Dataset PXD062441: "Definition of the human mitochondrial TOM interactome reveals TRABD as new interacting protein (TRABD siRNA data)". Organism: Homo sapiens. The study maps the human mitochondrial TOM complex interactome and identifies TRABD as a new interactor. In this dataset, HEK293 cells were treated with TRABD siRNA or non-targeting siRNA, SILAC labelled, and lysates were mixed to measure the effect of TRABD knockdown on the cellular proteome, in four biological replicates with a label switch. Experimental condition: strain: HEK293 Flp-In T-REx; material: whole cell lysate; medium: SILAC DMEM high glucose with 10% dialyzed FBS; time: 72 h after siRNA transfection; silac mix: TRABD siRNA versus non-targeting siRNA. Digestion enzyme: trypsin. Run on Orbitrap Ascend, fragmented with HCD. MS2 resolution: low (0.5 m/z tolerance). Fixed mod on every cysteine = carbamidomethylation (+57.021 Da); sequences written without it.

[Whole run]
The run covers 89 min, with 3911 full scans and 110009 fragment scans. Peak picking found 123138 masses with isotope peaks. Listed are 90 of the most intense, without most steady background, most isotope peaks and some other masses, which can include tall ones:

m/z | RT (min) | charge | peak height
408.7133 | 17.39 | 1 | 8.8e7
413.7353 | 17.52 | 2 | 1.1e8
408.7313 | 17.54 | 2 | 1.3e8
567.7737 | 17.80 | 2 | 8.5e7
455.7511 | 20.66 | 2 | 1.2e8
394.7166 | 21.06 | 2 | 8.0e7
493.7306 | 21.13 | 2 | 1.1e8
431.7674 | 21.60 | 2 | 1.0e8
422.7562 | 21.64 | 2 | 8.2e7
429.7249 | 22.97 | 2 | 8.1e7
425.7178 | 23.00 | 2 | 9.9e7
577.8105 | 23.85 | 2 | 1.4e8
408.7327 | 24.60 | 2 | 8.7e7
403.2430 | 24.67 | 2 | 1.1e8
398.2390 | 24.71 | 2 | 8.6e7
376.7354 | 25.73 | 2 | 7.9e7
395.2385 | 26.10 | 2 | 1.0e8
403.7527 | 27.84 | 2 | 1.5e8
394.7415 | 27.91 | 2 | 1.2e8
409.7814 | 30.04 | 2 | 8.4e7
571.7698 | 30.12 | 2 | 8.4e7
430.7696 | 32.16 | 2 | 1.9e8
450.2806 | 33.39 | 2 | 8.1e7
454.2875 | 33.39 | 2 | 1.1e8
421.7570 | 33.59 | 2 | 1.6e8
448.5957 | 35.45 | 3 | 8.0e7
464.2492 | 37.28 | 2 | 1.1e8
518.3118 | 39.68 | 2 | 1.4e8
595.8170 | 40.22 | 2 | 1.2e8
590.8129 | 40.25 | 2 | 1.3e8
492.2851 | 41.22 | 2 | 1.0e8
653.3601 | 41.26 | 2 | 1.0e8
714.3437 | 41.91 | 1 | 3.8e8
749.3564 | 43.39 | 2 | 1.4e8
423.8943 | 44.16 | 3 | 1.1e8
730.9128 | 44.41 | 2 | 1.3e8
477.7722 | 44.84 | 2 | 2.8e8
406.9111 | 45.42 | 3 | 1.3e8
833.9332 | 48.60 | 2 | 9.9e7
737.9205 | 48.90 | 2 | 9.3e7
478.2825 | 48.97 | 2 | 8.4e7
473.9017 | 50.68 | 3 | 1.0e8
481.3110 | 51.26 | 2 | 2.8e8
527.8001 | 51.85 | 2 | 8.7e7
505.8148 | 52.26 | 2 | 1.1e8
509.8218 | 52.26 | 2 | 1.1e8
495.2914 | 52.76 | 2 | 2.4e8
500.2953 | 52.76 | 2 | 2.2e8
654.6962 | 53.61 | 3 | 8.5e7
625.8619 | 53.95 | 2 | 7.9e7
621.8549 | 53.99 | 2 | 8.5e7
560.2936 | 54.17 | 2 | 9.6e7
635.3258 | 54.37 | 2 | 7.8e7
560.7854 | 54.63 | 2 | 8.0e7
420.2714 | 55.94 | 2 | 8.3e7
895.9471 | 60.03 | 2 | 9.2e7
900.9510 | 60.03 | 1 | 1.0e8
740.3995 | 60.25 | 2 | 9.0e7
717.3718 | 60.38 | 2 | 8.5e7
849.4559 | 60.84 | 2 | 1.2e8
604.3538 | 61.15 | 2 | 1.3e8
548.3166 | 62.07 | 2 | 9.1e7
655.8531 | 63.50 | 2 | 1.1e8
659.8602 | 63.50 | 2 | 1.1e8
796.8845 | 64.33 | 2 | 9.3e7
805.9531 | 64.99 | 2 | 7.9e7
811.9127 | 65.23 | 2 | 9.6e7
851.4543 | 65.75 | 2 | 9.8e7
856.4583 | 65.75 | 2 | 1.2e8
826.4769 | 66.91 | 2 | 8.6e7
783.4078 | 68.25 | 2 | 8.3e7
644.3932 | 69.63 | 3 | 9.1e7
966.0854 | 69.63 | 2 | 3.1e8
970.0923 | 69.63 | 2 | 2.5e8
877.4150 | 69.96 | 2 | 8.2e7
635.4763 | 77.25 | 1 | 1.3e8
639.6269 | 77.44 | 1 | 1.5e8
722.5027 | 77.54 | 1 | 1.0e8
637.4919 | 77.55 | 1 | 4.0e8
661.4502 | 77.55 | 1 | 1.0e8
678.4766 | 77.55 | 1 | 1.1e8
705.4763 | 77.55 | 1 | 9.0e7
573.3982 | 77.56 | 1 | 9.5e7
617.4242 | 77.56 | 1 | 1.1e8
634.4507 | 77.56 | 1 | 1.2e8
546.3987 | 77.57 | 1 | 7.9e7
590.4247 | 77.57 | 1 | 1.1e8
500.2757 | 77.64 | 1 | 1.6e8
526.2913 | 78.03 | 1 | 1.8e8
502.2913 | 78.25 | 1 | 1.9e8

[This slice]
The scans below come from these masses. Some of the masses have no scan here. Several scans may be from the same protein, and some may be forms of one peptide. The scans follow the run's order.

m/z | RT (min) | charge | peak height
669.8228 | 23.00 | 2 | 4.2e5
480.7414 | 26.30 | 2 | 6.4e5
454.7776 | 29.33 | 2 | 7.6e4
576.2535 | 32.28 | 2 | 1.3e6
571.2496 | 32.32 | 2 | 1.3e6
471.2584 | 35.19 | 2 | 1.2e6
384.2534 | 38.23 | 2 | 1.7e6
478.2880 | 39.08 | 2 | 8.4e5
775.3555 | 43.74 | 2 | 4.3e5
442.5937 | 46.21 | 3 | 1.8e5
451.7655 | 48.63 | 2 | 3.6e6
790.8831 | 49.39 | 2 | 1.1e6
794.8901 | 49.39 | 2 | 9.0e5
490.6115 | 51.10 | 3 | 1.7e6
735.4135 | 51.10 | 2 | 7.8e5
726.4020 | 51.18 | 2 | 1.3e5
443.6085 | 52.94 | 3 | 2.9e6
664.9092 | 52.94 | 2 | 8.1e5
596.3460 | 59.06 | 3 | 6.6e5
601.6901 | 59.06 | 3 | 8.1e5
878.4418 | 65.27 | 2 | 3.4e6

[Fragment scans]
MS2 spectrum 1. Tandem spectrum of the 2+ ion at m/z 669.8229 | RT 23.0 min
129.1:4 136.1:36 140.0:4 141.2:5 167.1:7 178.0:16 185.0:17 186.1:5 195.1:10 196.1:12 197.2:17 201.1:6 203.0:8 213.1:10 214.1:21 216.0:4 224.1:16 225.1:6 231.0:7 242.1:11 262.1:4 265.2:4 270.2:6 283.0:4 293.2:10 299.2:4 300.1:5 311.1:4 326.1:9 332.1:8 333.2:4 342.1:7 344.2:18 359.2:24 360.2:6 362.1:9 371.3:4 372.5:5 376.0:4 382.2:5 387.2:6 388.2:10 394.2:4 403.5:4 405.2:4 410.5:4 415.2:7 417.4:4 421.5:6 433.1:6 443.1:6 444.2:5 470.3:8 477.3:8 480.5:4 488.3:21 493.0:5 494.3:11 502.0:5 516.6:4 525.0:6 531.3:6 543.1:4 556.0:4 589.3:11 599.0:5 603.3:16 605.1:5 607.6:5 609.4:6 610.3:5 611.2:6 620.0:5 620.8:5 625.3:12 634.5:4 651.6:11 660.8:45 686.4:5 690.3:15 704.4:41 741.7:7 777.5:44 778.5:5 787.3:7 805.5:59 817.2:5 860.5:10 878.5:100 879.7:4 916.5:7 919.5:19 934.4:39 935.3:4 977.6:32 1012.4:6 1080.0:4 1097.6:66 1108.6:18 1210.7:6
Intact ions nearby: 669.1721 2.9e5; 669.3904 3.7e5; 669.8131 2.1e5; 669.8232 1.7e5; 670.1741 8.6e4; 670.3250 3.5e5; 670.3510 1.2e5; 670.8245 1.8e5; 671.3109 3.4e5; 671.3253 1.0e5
Peak annotations: {"imm Y": 136.1, "y1-H2O": 167.1, "y1": 185.0, "a2": 214.1, "b2-H2O": 224.1, "b2": 242.1, "b3-NH3": 388.2, "b3": 405.2, "y4-H2O": 470.3, "y4": 488.3, "y5": 603.3, "parent-H2O²⁺": 660.8, "y6-H2O": 686.4, "y6": 704.4, "y7-H2O": 787.3, "y7": 805.5, "y8-H2O": 916.5, "y8": 934.4, "y9": 1097.6, "y10": 1210.7}
Possible peptides: {"QLYETTDTTTR(+10.01)": "confident"}
Source protein: Exportin-7 (XPO7, Q9UIA9)

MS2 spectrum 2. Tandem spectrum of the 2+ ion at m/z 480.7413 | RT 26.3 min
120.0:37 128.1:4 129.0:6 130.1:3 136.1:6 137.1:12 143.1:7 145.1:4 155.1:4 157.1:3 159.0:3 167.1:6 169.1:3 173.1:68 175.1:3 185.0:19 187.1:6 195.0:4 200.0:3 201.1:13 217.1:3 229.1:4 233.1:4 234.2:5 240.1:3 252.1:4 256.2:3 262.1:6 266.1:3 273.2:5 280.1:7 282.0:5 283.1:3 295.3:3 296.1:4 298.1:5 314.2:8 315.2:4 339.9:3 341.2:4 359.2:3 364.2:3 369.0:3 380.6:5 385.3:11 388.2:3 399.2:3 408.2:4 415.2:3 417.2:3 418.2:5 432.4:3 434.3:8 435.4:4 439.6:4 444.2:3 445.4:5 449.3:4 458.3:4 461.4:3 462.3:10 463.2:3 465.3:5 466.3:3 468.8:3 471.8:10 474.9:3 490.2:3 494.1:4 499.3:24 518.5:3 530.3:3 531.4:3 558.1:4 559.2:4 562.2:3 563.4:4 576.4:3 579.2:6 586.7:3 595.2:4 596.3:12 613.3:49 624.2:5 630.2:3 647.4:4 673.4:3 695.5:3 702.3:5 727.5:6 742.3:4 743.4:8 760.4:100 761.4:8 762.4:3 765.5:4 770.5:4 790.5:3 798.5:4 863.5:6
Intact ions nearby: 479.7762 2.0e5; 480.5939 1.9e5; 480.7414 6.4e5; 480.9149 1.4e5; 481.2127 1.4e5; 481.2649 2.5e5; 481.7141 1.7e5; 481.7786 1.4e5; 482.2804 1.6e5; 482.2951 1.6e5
Peak annotations: {"imm F": 120.0, "y1-H2O": 167.1, "a2": 173.1, "y1": 185.0, "b2": 201.1, "y2": 314.2, "y3": 385.3, "b4-H2O": 444.2, "b4": 462.3, "b4 iso1": 463.2, "parent-H2O²⁺": 471.8, "y4": 499.3, "b5-NH3": 559.2, "b5": 576.4, "y5-NH3": 596.3, "y5": 613.3, "b6": 647.4, "y6-NH3": 743.4, "y6": 760.4, "y6 iso1": 761.4}
Possible peptides: {"SLFNNAER(+10.01)": "confident"}
Source protein: Exportin-7 (XPO7, Q9UIA9)

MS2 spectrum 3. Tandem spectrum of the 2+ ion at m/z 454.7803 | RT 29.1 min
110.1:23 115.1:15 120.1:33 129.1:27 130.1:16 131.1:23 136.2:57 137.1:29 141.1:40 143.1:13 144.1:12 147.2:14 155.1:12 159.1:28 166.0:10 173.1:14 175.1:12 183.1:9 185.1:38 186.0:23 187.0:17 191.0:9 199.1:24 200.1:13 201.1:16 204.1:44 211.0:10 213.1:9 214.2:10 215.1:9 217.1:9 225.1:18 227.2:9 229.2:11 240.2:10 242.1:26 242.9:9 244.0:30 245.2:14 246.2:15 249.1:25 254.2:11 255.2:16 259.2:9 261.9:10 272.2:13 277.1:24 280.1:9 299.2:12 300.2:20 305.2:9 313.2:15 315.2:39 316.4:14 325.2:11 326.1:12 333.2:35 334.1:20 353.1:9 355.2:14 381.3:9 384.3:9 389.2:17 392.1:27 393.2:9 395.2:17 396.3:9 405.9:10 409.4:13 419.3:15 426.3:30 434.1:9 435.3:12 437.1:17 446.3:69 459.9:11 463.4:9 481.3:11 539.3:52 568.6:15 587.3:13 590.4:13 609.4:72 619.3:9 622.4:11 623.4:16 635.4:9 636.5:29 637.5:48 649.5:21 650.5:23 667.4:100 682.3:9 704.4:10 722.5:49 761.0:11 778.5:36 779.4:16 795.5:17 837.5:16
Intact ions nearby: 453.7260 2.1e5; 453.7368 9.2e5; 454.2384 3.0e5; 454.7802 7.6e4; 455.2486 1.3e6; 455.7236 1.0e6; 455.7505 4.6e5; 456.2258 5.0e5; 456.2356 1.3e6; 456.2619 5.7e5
Peak annotations: {"y1": 185.1, "a2": 214.2, "b2-NH3 or y2-NH3": 225.1, "y2 or b2": 242.1, "y3": 355.2, "y4": 426.3, "y5": 539.3, "y6": 667.4, "y7": 795.5}
Possible peptides: {"LQQLALGR(+10.01)": "confident"}
Source protein: RNA-binding protein 15 (RBM15, Q96T37)

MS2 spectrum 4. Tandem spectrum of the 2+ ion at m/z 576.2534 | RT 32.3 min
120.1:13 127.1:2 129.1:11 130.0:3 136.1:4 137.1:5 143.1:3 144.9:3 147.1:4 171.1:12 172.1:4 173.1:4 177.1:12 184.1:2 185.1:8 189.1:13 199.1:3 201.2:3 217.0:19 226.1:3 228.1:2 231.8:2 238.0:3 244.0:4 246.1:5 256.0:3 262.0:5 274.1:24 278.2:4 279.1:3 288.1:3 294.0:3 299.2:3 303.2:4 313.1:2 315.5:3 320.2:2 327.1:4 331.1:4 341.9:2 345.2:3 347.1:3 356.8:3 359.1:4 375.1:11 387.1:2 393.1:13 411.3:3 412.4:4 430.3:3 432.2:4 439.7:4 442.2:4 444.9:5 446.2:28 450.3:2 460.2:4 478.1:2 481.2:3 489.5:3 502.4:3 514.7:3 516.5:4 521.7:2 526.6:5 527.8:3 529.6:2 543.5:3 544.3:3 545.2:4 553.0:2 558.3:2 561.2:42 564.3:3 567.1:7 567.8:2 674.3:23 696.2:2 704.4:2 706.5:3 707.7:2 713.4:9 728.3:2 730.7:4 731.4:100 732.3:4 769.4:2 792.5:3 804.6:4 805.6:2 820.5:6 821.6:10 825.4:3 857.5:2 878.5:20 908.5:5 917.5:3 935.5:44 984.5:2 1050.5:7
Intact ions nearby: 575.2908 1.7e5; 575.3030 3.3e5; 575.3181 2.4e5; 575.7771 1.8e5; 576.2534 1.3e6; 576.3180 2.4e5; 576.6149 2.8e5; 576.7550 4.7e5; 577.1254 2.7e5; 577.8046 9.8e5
Peak annotations: {"imm F": 120.1, "y1": 185.1, "a2": 189.1, "b2-H2O": 199.1, "b2": 217.0, "a3": 246.1, "b3-H2O": 256.0, "b3": 274.1, "y2-H2O": 327.1, "y2": 345.2, "a4": 393.1, "y3": 446.2, "b5-H2O": 460.2, "b5": 478.1, "y4": 561.2, "y5": 674.3, "y6-H2O": 713.4, "y6": 731.4, "y6 iso1": 732.3, "y7": 878.5, "y8-H2O": 917.5, "y8": 935.5, "y9": 1050.5}
Possible peptides: {"TDGFGIDTCR(+10.01)": "confident"}
Source protein: Calpain small subunit 1 (CAPNS1, P04632)

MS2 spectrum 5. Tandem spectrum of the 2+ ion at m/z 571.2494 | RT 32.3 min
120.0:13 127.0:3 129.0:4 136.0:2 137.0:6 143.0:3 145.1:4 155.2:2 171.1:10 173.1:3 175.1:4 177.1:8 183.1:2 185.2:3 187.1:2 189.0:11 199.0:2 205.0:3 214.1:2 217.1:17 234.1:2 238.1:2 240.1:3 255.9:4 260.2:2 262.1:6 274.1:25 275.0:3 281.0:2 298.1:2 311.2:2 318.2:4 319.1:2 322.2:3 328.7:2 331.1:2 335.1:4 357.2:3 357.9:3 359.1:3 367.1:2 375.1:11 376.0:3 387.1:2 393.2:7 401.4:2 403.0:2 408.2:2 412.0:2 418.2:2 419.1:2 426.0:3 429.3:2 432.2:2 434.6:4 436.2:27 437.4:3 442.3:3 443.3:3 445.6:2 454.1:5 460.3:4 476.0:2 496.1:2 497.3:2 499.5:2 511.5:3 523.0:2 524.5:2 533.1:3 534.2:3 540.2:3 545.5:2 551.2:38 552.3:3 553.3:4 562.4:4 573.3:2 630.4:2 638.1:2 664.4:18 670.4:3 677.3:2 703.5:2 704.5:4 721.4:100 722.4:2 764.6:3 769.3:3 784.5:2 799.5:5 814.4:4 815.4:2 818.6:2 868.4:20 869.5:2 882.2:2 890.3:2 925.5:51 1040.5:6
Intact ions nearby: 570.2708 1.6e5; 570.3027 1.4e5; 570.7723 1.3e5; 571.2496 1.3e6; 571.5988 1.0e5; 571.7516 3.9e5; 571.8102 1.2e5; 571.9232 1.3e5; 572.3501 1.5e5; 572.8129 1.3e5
Compared with scan 4, the neutral mass is about 10.01 Da lighter. Recurring here: scan 4's b2 and b3. Shifted by that mass: scan 4's y1 to 175.1, y2 to 335.1, y3 to 436.2, y4 to 551.2, y5 to 664.4.
Peak annotations: {"imm F": 120.0, "y1": 175.1, "a2": 189.0, "b2-H2O": 199.0, "b2": 217.1, "b3": 274.1, "y2": 335.1, "a4": 393.2, "y3": 436.2, "y3 iso1": 437.4, "b5-H2O": 460.3, "y4-NH3": 534.2, "y4": 551.2, "y4 iso1": 552.3, "y5": 664.4, "y6": 721.4, "y6 iso1": 722.4, "y7": 868.4, "y7 iso1": 869.5, "y8": 925.5, "y9": 1040.5}
Possible peptides: {"TDGFGIDTCR": "confident"}
Source protein: Calpain small subunit 1 (CAPNS1, P04632)

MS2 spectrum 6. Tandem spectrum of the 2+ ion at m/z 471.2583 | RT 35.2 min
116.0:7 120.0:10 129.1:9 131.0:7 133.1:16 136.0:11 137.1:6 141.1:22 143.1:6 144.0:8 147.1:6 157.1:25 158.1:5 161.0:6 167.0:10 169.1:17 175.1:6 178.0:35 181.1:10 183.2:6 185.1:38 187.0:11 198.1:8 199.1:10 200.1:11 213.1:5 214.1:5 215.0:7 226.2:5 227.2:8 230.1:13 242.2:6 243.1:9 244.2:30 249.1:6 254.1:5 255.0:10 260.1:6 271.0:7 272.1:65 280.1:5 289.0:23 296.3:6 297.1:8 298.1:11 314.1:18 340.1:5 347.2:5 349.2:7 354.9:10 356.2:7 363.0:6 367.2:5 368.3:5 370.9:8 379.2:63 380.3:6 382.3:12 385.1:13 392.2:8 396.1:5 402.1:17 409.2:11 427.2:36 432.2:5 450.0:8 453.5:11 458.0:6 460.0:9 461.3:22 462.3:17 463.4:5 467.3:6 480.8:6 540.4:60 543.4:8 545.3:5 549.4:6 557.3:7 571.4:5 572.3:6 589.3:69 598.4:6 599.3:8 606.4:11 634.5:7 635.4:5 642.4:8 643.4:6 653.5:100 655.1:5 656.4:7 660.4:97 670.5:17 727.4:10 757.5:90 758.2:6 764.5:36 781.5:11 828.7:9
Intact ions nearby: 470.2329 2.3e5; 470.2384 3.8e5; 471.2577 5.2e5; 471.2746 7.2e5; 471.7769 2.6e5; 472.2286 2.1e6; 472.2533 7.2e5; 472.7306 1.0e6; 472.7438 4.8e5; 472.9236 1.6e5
Peak annotations: {"a1": 133.1, "y1-H2O": 167.0, "y1": 185.1, "b2-H2O": 271.0, "b2-NH3": 272.1, "b2": 289.0, "y2-NH3": 297.1, "y2": 314.1, "b3-NH3": 385.1, "b3": 402.1, "y3-H2O": 409.2, "y3": 427.2, "y4": 540.4, "y5": 653.5, "b6": 757.5, "y6": 781.5}
Possible peptides: {"CQLLLER(+10.01)": "confident"}
Source protein: Exportin-7 (XPO7, Q9UIA9)

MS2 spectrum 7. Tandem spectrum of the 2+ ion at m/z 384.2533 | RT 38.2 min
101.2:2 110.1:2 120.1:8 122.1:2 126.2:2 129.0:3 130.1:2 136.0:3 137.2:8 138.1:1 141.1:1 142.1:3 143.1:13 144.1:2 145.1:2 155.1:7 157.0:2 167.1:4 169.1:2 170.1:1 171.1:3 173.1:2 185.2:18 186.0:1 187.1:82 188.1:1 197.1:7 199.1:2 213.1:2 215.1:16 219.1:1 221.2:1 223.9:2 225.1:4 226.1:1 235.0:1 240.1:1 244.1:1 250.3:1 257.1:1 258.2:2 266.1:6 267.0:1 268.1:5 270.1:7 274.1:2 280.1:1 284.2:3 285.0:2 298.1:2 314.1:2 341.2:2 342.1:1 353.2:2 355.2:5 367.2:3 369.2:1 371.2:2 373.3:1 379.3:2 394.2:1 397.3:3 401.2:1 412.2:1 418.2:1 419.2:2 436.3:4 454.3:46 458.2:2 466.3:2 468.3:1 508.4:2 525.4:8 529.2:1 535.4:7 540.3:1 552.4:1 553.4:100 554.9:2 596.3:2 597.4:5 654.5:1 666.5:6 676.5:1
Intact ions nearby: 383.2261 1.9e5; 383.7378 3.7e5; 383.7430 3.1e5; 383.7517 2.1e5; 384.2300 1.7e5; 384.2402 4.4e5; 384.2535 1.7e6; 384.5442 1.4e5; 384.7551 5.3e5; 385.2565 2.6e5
Peak annotations: {"y1-H2O": 167.1, "y1": 185.2, "a2": 187.1, "b2-H2O": 197.1, "b2": 215.1, "y2-H2O": 266.1, "y2": 284.2, "y3": 397.3, "y4-H2O": 436.3, "y4": 454.3, "y5-H2O": 535.4, "y5": 553.4, "y6": 666.5}
Possible peptides: {"TLVGLVR(+10.01)": "confident"}
Source protein: Exportin-7 (XPO7, Q9UIA9)

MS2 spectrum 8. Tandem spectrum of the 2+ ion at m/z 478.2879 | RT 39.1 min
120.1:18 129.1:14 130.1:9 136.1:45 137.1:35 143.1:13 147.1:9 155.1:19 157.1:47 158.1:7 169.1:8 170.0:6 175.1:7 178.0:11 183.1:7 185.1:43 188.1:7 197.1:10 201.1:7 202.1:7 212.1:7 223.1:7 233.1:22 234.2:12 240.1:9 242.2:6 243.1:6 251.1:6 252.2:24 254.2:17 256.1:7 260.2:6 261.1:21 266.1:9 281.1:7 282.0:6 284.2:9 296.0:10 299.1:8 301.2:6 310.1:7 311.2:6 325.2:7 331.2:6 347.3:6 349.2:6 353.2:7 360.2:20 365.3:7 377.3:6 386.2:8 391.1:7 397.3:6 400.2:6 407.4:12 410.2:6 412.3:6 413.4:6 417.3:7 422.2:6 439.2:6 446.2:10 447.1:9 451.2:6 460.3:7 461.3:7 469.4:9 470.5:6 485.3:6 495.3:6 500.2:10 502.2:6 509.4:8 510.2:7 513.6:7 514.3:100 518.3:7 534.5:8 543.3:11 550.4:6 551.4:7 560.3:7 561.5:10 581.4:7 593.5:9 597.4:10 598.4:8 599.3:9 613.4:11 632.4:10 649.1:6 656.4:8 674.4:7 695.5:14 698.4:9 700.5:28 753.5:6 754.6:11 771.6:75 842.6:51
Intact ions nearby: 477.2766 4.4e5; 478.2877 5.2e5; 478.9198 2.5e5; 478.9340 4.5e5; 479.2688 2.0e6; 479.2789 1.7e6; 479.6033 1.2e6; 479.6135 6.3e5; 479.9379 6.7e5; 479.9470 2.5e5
Peak annotations: {"imm Y": 136.1, "y1": 155.1, "a2": 157.1, "b2": 185.1, "y2": 254.2, "b4-H2O": 325.2, "y3-NH3": 400.2, "y3": 417.3, "parent-H2O²⁺": 469.4, "y4": 514.3, "y5": 613.4, "a7": 674.4, "y6": 700.5, "y7-H2O": 753.5, "y7": 771.6, "y8": 842.6}
Possible peptides: {"LAASVPYVK(+8.01)": "confident"}
Source protein: Exportin-7 (XPO7, Q9UIA9)

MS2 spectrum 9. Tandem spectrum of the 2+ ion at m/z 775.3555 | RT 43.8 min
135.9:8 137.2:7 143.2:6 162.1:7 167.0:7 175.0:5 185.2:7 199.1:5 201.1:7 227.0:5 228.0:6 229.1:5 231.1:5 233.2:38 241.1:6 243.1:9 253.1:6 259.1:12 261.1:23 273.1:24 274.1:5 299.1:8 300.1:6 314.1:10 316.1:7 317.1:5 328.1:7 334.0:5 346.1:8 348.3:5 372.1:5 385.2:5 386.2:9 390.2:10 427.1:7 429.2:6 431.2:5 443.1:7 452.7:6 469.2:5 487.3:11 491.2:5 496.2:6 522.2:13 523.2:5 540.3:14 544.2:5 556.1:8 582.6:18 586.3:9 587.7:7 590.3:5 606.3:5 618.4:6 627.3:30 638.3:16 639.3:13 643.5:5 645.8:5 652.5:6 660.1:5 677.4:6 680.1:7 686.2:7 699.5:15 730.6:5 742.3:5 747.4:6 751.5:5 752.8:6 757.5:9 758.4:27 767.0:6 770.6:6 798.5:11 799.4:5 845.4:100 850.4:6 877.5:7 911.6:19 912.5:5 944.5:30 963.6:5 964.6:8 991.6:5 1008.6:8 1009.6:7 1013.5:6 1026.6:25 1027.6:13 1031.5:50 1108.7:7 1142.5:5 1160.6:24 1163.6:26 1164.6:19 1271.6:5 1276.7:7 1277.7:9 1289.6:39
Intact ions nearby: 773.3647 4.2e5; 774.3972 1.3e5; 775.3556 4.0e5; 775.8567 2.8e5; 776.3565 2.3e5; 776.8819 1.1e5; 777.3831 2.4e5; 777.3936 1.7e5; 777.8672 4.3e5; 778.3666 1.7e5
Peak annotations: {"y1": 185.2, "a2": 233.2, "b2-H2O": 243.1, "b2": 261.1, "y2": 314.1, "b3": 390.2, "a4": 491.2, "y4-H2O": 522.2, "y4": 540.3, "b5": 606.3, "y5": 627.3, "a6": 677.4, "y6": 758.4, "y7": 845.4, "y8": 944.5, "y9-H2O": 1013.5, "y9": 1031.5, "y10-H2O": 1142.5, "y10": 1160.6, "y11-H2O": 1271.6, "y11": 1289.6}
Possible peptides: {"FLEESVSMSPEER(+10.01)": "confident"}
Source protein: Ubiquitin carboxyl-terminal hydrolase isozyme L3 (UCHL3, P15374)

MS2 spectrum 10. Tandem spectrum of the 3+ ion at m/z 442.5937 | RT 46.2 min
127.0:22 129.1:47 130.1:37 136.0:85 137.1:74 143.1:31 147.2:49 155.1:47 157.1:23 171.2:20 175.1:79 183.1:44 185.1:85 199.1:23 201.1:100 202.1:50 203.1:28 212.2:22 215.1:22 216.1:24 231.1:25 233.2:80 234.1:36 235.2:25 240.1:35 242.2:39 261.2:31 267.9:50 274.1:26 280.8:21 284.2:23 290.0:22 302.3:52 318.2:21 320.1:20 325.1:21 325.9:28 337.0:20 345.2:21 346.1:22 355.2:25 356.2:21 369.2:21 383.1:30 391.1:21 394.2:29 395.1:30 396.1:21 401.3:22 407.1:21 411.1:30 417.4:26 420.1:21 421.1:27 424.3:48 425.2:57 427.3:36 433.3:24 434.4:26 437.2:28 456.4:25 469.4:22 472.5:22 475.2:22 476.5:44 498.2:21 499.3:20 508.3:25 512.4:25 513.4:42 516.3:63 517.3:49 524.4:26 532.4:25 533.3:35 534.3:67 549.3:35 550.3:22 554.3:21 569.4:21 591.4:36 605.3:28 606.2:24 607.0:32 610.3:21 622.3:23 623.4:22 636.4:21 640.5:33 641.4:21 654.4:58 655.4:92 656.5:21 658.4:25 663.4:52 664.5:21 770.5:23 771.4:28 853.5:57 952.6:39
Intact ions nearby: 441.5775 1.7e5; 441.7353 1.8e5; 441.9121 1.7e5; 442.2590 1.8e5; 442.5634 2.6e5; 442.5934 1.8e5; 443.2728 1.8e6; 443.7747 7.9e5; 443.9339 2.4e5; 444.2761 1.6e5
Peak annotations: {"imm Y": 136.0, "y1": 155.1, "y2": 212.2, "a2": 233.2, "b2": 261.2, "y4 or y7²⁺": 427.3, "y5": 524.4, "y9²⁺": 533.3, "y10²⁺": 607.0, "b5": 636.4, "y7": 853.5, "y8": 952.6}
Possible peptides: {"LFLVYR(+10.01)PNTGK(+8.01)": "confident"}
Source protein: Protein strawberry notch homolog 1 (SBNO1, A3KN83)

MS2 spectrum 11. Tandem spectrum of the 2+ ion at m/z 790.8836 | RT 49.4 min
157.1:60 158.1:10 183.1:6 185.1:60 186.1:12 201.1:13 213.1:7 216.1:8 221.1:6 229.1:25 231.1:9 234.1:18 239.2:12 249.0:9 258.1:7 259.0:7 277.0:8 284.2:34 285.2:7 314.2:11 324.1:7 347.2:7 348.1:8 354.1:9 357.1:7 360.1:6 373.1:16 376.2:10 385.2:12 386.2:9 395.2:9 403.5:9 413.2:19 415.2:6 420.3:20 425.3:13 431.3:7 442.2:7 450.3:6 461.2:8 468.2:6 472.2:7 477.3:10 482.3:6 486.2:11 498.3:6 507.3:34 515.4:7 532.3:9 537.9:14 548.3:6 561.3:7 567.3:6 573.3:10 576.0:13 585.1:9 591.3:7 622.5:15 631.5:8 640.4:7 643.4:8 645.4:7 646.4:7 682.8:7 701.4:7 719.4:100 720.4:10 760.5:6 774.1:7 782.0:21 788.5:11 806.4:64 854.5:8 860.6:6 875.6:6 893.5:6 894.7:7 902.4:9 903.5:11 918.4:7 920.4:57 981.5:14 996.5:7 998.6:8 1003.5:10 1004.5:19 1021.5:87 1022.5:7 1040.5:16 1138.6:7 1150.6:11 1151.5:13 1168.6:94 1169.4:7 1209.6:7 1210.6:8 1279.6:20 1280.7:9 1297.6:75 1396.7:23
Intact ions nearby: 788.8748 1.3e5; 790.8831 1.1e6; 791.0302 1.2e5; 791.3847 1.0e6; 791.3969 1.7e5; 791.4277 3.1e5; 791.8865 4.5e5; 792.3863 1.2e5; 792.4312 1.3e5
Peak annotations: {"a2": 157.1, "b2": 185.1, "y2-H2O": 216.1, "y2": 234.1, "b3": 284.2, "y3": 347.2, "a4": 385.2, "b4": 413.2, "y4": 507.3, "a5": 532.3, "y10-H2O²⁺": 576.0, "y10²⁺": 585.1, "b6-H2O": 643.4, "y6-H2O": 701.4, "y6": 719.4, "y6 iso1": 720.4, "parent-H2O²⁺": 782.0, "y7": 806.4, "y8": 920.4, "y9-H2O": 1003.5, "y9": 1021.5, "y9 iso1": 1022.5, "y10-NH3": 1151.5, "y10": 1168.6, "y10 iso1": 1169.4, "y11": 1297.6, "y12": 1396.7}
Possible peptides: {"ALVEFTNSPDCLSK": "confident"}
Source protein: Exportin-7 (XPO7, Q9UIA9)

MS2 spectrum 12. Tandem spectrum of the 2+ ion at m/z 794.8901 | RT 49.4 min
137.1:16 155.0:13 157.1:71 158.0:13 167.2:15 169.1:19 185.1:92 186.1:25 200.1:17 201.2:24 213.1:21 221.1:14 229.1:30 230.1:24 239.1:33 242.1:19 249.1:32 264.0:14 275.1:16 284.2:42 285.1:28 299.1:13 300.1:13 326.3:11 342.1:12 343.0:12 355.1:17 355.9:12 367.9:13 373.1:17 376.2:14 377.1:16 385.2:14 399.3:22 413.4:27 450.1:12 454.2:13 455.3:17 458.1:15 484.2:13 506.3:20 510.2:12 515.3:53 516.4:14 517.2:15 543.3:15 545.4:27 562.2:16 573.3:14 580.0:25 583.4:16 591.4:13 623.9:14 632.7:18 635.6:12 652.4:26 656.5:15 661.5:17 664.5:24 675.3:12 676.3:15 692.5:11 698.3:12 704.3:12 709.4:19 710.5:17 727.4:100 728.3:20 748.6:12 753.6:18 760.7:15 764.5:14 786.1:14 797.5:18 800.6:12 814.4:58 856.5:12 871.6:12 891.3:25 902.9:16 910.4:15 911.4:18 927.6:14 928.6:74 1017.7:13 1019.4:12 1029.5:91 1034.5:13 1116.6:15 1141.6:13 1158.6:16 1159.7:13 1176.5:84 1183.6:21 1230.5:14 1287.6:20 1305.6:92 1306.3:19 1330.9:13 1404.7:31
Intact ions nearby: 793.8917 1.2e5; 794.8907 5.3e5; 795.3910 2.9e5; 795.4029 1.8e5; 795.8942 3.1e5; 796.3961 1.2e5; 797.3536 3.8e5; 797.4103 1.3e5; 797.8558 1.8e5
Compared with scan 11, this peptide measures about 8.01 Da heavier. Shared peaks include that scan's b2 and b3. Shifted by that mass: scan 11's y2 to 242.1, y4 to 515.3, y6 to 727.4, y7 to 814.4, y8 to 928.6.
Peak annotations: {"y1": 155.0, "a2": 157.1, "b2-H2O": 167.2, "b2": 185.1, "y2": 242.1, "b3": 284.2, "a4": 385.2, "y4": 515.3, "y4 iso1": 516.4, "b6": 661.5, "y6": 727.4, "y6 iso1": 728.3, "parent-H2O²⁺": 786.1, "y7": 814.4, "y8-H2O": 910.4, "y8-NH3": 911.4, "y8": 928.6, "y9": 1029.5, "y10-H2O": 1158.6, "y10-H2O iso1": 1159.7, "y10": 1176.5, "y11-H2O": 1287.6, "y11": 1305.6, "y12": 1404.7}
Possible peptides: {"ALVEFTNSPDCLSK(+8.01)": "confident"}
Source protein: Exportin-7 (XPO7, Q9UIA9)

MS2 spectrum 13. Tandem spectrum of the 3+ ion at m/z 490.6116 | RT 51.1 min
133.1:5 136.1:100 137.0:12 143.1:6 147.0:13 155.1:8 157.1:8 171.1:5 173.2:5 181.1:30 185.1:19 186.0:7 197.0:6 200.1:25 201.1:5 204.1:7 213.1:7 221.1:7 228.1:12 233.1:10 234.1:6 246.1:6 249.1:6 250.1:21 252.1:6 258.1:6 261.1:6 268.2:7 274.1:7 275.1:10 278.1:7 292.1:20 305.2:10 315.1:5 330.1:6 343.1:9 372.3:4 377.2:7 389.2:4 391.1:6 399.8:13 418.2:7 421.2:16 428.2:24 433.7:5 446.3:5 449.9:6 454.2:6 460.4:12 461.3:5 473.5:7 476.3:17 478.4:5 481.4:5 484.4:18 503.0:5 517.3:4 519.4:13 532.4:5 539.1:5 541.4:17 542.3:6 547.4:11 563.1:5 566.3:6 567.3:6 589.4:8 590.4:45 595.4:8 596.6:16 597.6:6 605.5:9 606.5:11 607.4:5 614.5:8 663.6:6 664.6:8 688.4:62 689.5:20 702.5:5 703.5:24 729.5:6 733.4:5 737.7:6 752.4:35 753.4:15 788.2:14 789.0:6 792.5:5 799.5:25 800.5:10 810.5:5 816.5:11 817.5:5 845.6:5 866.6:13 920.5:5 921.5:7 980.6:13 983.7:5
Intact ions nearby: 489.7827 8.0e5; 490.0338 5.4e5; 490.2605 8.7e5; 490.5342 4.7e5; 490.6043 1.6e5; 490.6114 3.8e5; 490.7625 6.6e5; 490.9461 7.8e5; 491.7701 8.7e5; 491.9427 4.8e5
Peak annotations: {"imm Y": 136.1, "y1": 155.1, "a2": 250.1, "b2-NH3": 261.1, "b2": 278.1, "b3": 377.2, "y3": 418.2, "b8²⁺": 476.3, "y4": 519.4, "y9²⁺": 547.4, "y5": 590.4, "y6": 703.5, "y7": 866.6, "y8": 980.6}
Possible peptides: {"NYVLNYLATR(+10.01)PK(+8.01)": "confident"}
Source protein: Exportin-7 (XPO7, Q9UIA9)

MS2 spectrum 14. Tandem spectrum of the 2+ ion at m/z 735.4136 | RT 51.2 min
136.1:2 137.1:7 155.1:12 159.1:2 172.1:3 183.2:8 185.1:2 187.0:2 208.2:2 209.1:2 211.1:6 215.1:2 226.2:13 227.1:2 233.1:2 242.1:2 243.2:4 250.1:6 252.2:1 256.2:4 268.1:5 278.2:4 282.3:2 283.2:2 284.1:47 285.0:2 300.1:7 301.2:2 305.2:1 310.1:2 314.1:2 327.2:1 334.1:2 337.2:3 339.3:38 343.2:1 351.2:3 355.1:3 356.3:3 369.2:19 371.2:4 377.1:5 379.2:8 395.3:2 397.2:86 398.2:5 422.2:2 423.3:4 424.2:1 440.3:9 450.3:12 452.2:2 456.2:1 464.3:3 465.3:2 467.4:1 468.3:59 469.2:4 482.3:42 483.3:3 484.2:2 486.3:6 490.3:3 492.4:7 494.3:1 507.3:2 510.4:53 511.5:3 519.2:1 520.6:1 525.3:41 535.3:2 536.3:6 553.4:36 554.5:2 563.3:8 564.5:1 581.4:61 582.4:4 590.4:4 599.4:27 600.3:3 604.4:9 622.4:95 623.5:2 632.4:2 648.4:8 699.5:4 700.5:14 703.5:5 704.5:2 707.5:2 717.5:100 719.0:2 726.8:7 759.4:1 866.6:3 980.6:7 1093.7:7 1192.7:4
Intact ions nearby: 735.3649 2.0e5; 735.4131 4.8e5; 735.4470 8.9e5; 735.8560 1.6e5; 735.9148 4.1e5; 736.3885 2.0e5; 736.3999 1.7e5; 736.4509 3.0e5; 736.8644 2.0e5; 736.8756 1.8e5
Peak annotations: {"y1-H2O": 137.1, "y1": 155.1, "a2": 250.1, "b2": 278.2, "b3": 377.1, "b4": 490.3, "y5": 590.4, "b5": 604.4, "y6": 703.5, "y6 iso1": 704.5, "y7": 866.6, "y8": 980.6, "y9": 1093.7, "y10": 1192.7}
Possible peptides: {"NYVLNYLATR(+10.01)PK(+8.01)": "tentative"}
Source protein: Exportin-7 (XPO7, Q9UIA9), if the peptide is right

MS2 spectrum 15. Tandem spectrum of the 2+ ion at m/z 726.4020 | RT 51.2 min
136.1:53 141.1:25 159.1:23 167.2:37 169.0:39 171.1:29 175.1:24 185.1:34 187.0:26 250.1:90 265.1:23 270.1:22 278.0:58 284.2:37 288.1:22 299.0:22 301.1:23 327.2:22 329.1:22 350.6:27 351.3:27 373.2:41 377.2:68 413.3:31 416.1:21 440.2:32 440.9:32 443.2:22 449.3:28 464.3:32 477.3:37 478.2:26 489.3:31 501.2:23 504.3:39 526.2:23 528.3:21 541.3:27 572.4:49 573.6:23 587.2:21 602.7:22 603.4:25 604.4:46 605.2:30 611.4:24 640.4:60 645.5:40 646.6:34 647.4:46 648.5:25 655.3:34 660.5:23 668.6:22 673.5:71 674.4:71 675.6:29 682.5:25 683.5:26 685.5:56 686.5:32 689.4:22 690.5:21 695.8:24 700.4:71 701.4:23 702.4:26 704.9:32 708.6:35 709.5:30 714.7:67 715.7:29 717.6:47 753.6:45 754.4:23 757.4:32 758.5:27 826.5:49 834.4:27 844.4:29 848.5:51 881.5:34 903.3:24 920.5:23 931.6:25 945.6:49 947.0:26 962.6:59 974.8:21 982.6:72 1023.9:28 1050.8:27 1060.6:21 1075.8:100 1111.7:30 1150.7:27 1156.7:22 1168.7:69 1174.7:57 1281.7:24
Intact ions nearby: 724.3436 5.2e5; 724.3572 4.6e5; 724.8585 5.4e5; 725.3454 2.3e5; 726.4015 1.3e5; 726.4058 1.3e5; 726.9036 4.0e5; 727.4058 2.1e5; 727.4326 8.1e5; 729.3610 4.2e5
Compared with scan 13, this peptide measures about 18.02 Da lighter. Recurring here: that scan's b2 and b3. Shifted by that mass: scan 13's y4 to 501.2, y5 to 572.4, y6 to 685.5, y7 to 848.5, y8 to 962.6.
Peak annotations: {"imm Y": 136.1, "a2": 250.1, "b2": 278.0, "b3": 377.2, "y4": 501.2, "y5": 572.4, "y5 iso1": 573.6, "b5-NH3": 587.2, "b5": 604.4, "y6": 685.5, "y6 iso1": 686.5, "parent-H2O²⁺": 717.6, "y7": 848.5, "y8": 962.6, "y9": 1075.8, "y10": 1174.7}
Possible peptides: {"NYVLNYLATRPK": "confident"}
Source protein: Exportin-7 (XPO7, Q9UIA9)

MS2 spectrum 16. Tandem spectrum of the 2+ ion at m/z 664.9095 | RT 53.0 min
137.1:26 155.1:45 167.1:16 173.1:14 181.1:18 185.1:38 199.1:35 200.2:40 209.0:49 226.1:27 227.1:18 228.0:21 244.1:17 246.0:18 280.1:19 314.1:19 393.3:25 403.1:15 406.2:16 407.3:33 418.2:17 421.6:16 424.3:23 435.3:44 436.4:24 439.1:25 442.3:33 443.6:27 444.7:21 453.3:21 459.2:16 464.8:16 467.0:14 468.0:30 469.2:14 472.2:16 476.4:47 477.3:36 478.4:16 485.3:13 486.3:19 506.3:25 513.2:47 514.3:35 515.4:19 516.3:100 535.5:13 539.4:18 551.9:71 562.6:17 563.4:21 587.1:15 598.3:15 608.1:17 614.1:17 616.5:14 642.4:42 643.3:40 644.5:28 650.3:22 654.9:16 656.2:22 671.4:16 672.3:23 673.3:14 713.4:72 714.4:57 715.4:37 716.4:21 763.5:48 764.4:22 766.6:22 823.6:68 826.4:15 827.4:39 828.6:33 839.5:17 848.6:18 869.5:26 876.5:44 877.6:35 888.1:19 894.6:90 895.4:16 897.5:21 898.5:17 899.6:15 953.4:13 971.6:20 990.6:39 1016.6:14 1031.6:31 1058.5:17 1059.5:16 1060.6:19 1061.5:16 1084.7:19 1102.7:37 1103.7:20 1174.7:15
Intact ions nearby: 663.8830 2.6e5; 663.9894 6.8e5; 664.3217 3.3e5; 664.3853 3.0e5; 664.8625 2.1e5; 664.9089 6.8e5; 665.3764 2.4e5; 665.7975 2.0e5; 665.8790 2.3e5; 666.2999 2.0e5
Peak annotations: {"y1-H2O": 137.1, "y1": 155.1, "a2": 199.1, "y2": 226.1, "b2": 227.1, "a4": 407.3, "b4": 435.3, "y4": 453.3, "b5": 506.3, "y10²⁺": 516.3, "y11²⁺": 551.9, "b6": 563.4, "b7": 650.3, "parent-H2O²⁺": 656.2, "b8": 763.5, "b8 iso1": 764.4, "y7": 766.6, "y8": 823.6, "b9": 876.5, "y9": 894.6, "y9 iso1": 895.4, "b10": 990.6, "y10": 1031.6, "y11-H2O": 1084.7, "y11": 1102.7, "b12": 1174.7}
Possible peptides: {"LIAHAGSLLNLAK(+8.01)": "confident"}
Source protein: Nucleolar protein 58 (NOP58, Q9Y2X3)

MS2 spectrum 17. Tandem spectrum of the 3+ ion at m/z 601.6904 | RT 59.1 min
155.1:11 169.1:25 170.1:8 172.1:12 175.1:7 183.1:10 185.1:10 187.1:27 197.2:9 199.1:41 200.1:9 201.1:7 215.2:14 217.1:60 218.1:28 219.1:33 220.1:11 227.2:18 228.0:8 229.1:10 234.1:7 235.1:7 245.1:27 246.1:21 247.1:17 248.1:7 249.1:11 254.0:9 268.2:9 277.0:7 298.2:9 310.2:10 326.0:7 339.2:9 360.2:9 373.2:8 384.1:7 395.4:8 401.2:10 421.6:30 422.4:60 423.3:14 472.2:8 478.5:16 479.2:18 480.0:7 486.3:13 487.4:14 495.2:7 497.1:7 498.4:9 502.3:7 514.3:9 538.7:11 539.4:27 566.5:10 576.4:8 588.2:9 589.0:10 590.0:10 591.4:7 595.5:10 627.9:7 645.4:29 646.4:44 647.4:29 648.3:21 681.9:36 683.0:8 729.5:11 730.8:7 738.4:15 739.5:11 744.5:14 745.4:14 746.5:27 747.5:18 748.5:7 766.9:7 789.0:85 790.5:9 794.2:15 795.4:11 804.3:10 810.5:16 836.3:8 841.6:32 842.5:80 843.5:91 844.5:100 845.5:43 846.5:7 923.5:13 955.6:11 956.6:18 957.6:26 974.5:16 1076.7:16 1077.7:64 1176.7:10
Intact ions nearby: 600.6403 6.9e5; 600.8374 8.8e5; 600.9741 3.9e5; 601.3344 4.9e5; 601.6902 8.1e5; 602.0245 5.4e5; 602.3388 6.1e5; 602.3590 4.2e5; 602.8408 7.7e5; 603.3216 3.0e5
Peak annotations: {"y1": 155.1, "a2": 199.1, "b2": 227.2, "y2": 268.2, "b3-H2O": 310.2, "y3": 339.2, "b5": 498.4, "y4": 502.3, "y9²⁺": 539.4, "y10²⁺": 589.0, "y12²⁺": 681.9, "y6": 729.5, "y13²⁺": 738.4, "y14²⁺": 789.0, "y7": 844.5, "y9": 1077.7, "y10": 1176.7}
Possible peptides: {"ILTLGEVPK(+8.01)DQVYALK(+8.01)": "confident"}
Source protein: Exportin-7 (XPO7, Q9UIA9)

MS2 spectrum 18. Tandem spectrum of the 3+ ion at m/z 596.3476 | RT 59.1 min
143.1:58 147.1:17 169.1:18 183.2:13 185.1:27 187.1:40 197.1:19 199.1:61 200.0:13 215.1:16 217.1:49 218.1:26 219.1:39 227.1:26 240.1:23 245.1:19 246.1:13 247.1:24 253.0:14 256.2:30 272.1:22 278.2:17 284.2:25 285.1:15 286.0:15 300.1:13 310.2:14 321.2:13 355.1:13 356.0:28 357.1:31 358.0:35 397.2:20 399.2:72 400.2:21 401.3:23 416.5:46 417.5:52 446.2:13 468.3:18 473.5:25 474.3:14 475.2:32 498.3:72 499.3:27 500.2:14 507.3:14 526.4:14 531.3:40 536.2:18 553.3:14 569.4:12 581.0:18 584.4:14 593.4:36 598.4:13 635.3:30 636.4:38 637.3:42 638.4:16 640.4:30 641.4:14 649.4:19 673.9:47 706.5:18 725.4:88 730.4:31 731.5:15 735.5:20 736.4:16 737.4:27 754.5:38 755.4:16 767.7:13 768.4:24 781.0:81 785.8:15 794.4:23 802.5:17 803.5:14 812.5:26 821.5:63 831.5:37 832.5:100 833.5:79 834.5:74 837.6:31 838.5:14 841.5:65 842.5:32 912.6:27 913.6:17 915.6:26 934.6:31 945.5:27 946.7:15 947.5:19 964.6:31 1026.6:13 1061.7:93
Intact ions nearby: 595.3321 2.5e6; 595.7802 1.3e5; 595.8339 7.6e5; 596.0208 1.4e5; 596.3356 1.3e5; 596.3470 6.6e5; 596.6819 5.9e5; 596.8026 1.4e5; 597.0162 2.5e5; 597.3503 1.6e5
Compared with scan 17, the neutral mass is about 16.03 Da lighter. Recurring here: scan 17's b2 and b5. Shifted by that mass, divided by the ion's charge: that scan's y9 to 1061.7, y9²⁺ to 531.3, y10²⁺ to 581.0, y12²⁺ to 673.9, y13²⁺ to 730.4.
Peak annotations: {"y1": 147.1, "a2": 199.1, "b2": 227.1, "b3-H2O": 310.2, "b5": 498.3, "b5 iso1": 499.3, "y9²⁺": 531.3, "y10²⁺": 581.0, "y5": 593.4, "y12²⁺": 673.9, "y13²⁺": 730.4, "y14²⁺": 781.0, "y15²⁺": 837.6, "y8": 964.6, "y9": 1061.7}
Possible peptides: {"ILTLGEVPKDQVYALK": "confident"}
Source protein: Exportin-7 (XPO7, Q9UIA9)

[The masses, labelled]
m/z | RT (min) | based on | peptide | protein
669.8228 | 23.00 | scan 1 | QLYETTDTTTR(+10.01) | XPO7
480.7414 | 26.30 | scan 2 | SLFNNAER(+10.01) | XPO7
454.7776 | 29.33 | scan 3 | LQQLALGR(+10.01) | RBM15
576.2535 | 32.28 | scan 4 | TDGFGIDTCR(+10.01) | CAPNS1
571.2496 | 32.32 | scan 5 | TDGFGIDTCR | CAPNS1
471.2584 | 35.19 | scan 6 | CQLLLER(+10.01) | XPO7
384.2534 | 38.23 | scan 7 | TLVGLVR(+10.01) | XPO7
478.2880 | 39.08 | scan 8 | LAASVPYVK(+8.01) | XPO7
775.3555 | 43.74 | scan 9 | FLEESVSMSPEER(+10.01) | UCHL3
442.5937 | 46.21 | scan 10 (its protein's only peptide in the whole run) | LFLVYR(+10.01)PNTGK(+8.01) | SBNO1 (rests on one peptide)
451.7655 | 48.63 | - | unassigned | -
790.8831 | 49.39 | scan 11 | ALVEFTNSPDCLSK | XPO7
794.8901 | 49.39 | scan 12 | ALVEFTNSPDCLSK(+8.01) | XPO7
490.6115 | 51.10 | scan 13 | NYVLNYLATR(+10.01)PK(+8.01) | XPO7
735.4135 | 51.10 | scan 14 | NYVLNYLATR(+10.01)PK(+8.01) (only a guess) | XPO7, if the peptide is right
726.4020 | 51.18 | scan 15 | NYVLNYLATRPK | XPO7
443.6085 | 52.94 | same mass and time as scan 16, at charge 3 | LIAHAGSLLNLAK(+8.01) | NOP58
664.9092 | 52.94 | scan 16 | LIAHAGSLLNLAK(+8.01) | NOP58
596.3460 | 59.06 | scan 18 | ILTLGEVPKDQVYALK | XPO7
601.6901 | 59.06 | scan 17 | ILTLGEVPK(+8.01)DQVYALK(+8.01) | XPO7
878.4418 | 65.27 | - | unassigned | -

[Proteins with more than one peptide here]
- Scans 1, 2, 6, 7, 8, 11, 12, 13, 15, 17 and 18: 8 peptides of Exportin-7 (XPO7, Q9UIA9). These scans cover residues 17-27, 33-53, 88-99, 293-300, 387-395, 718-724 and 813-828 of its 1087 residues. Scan 14 may belong here too.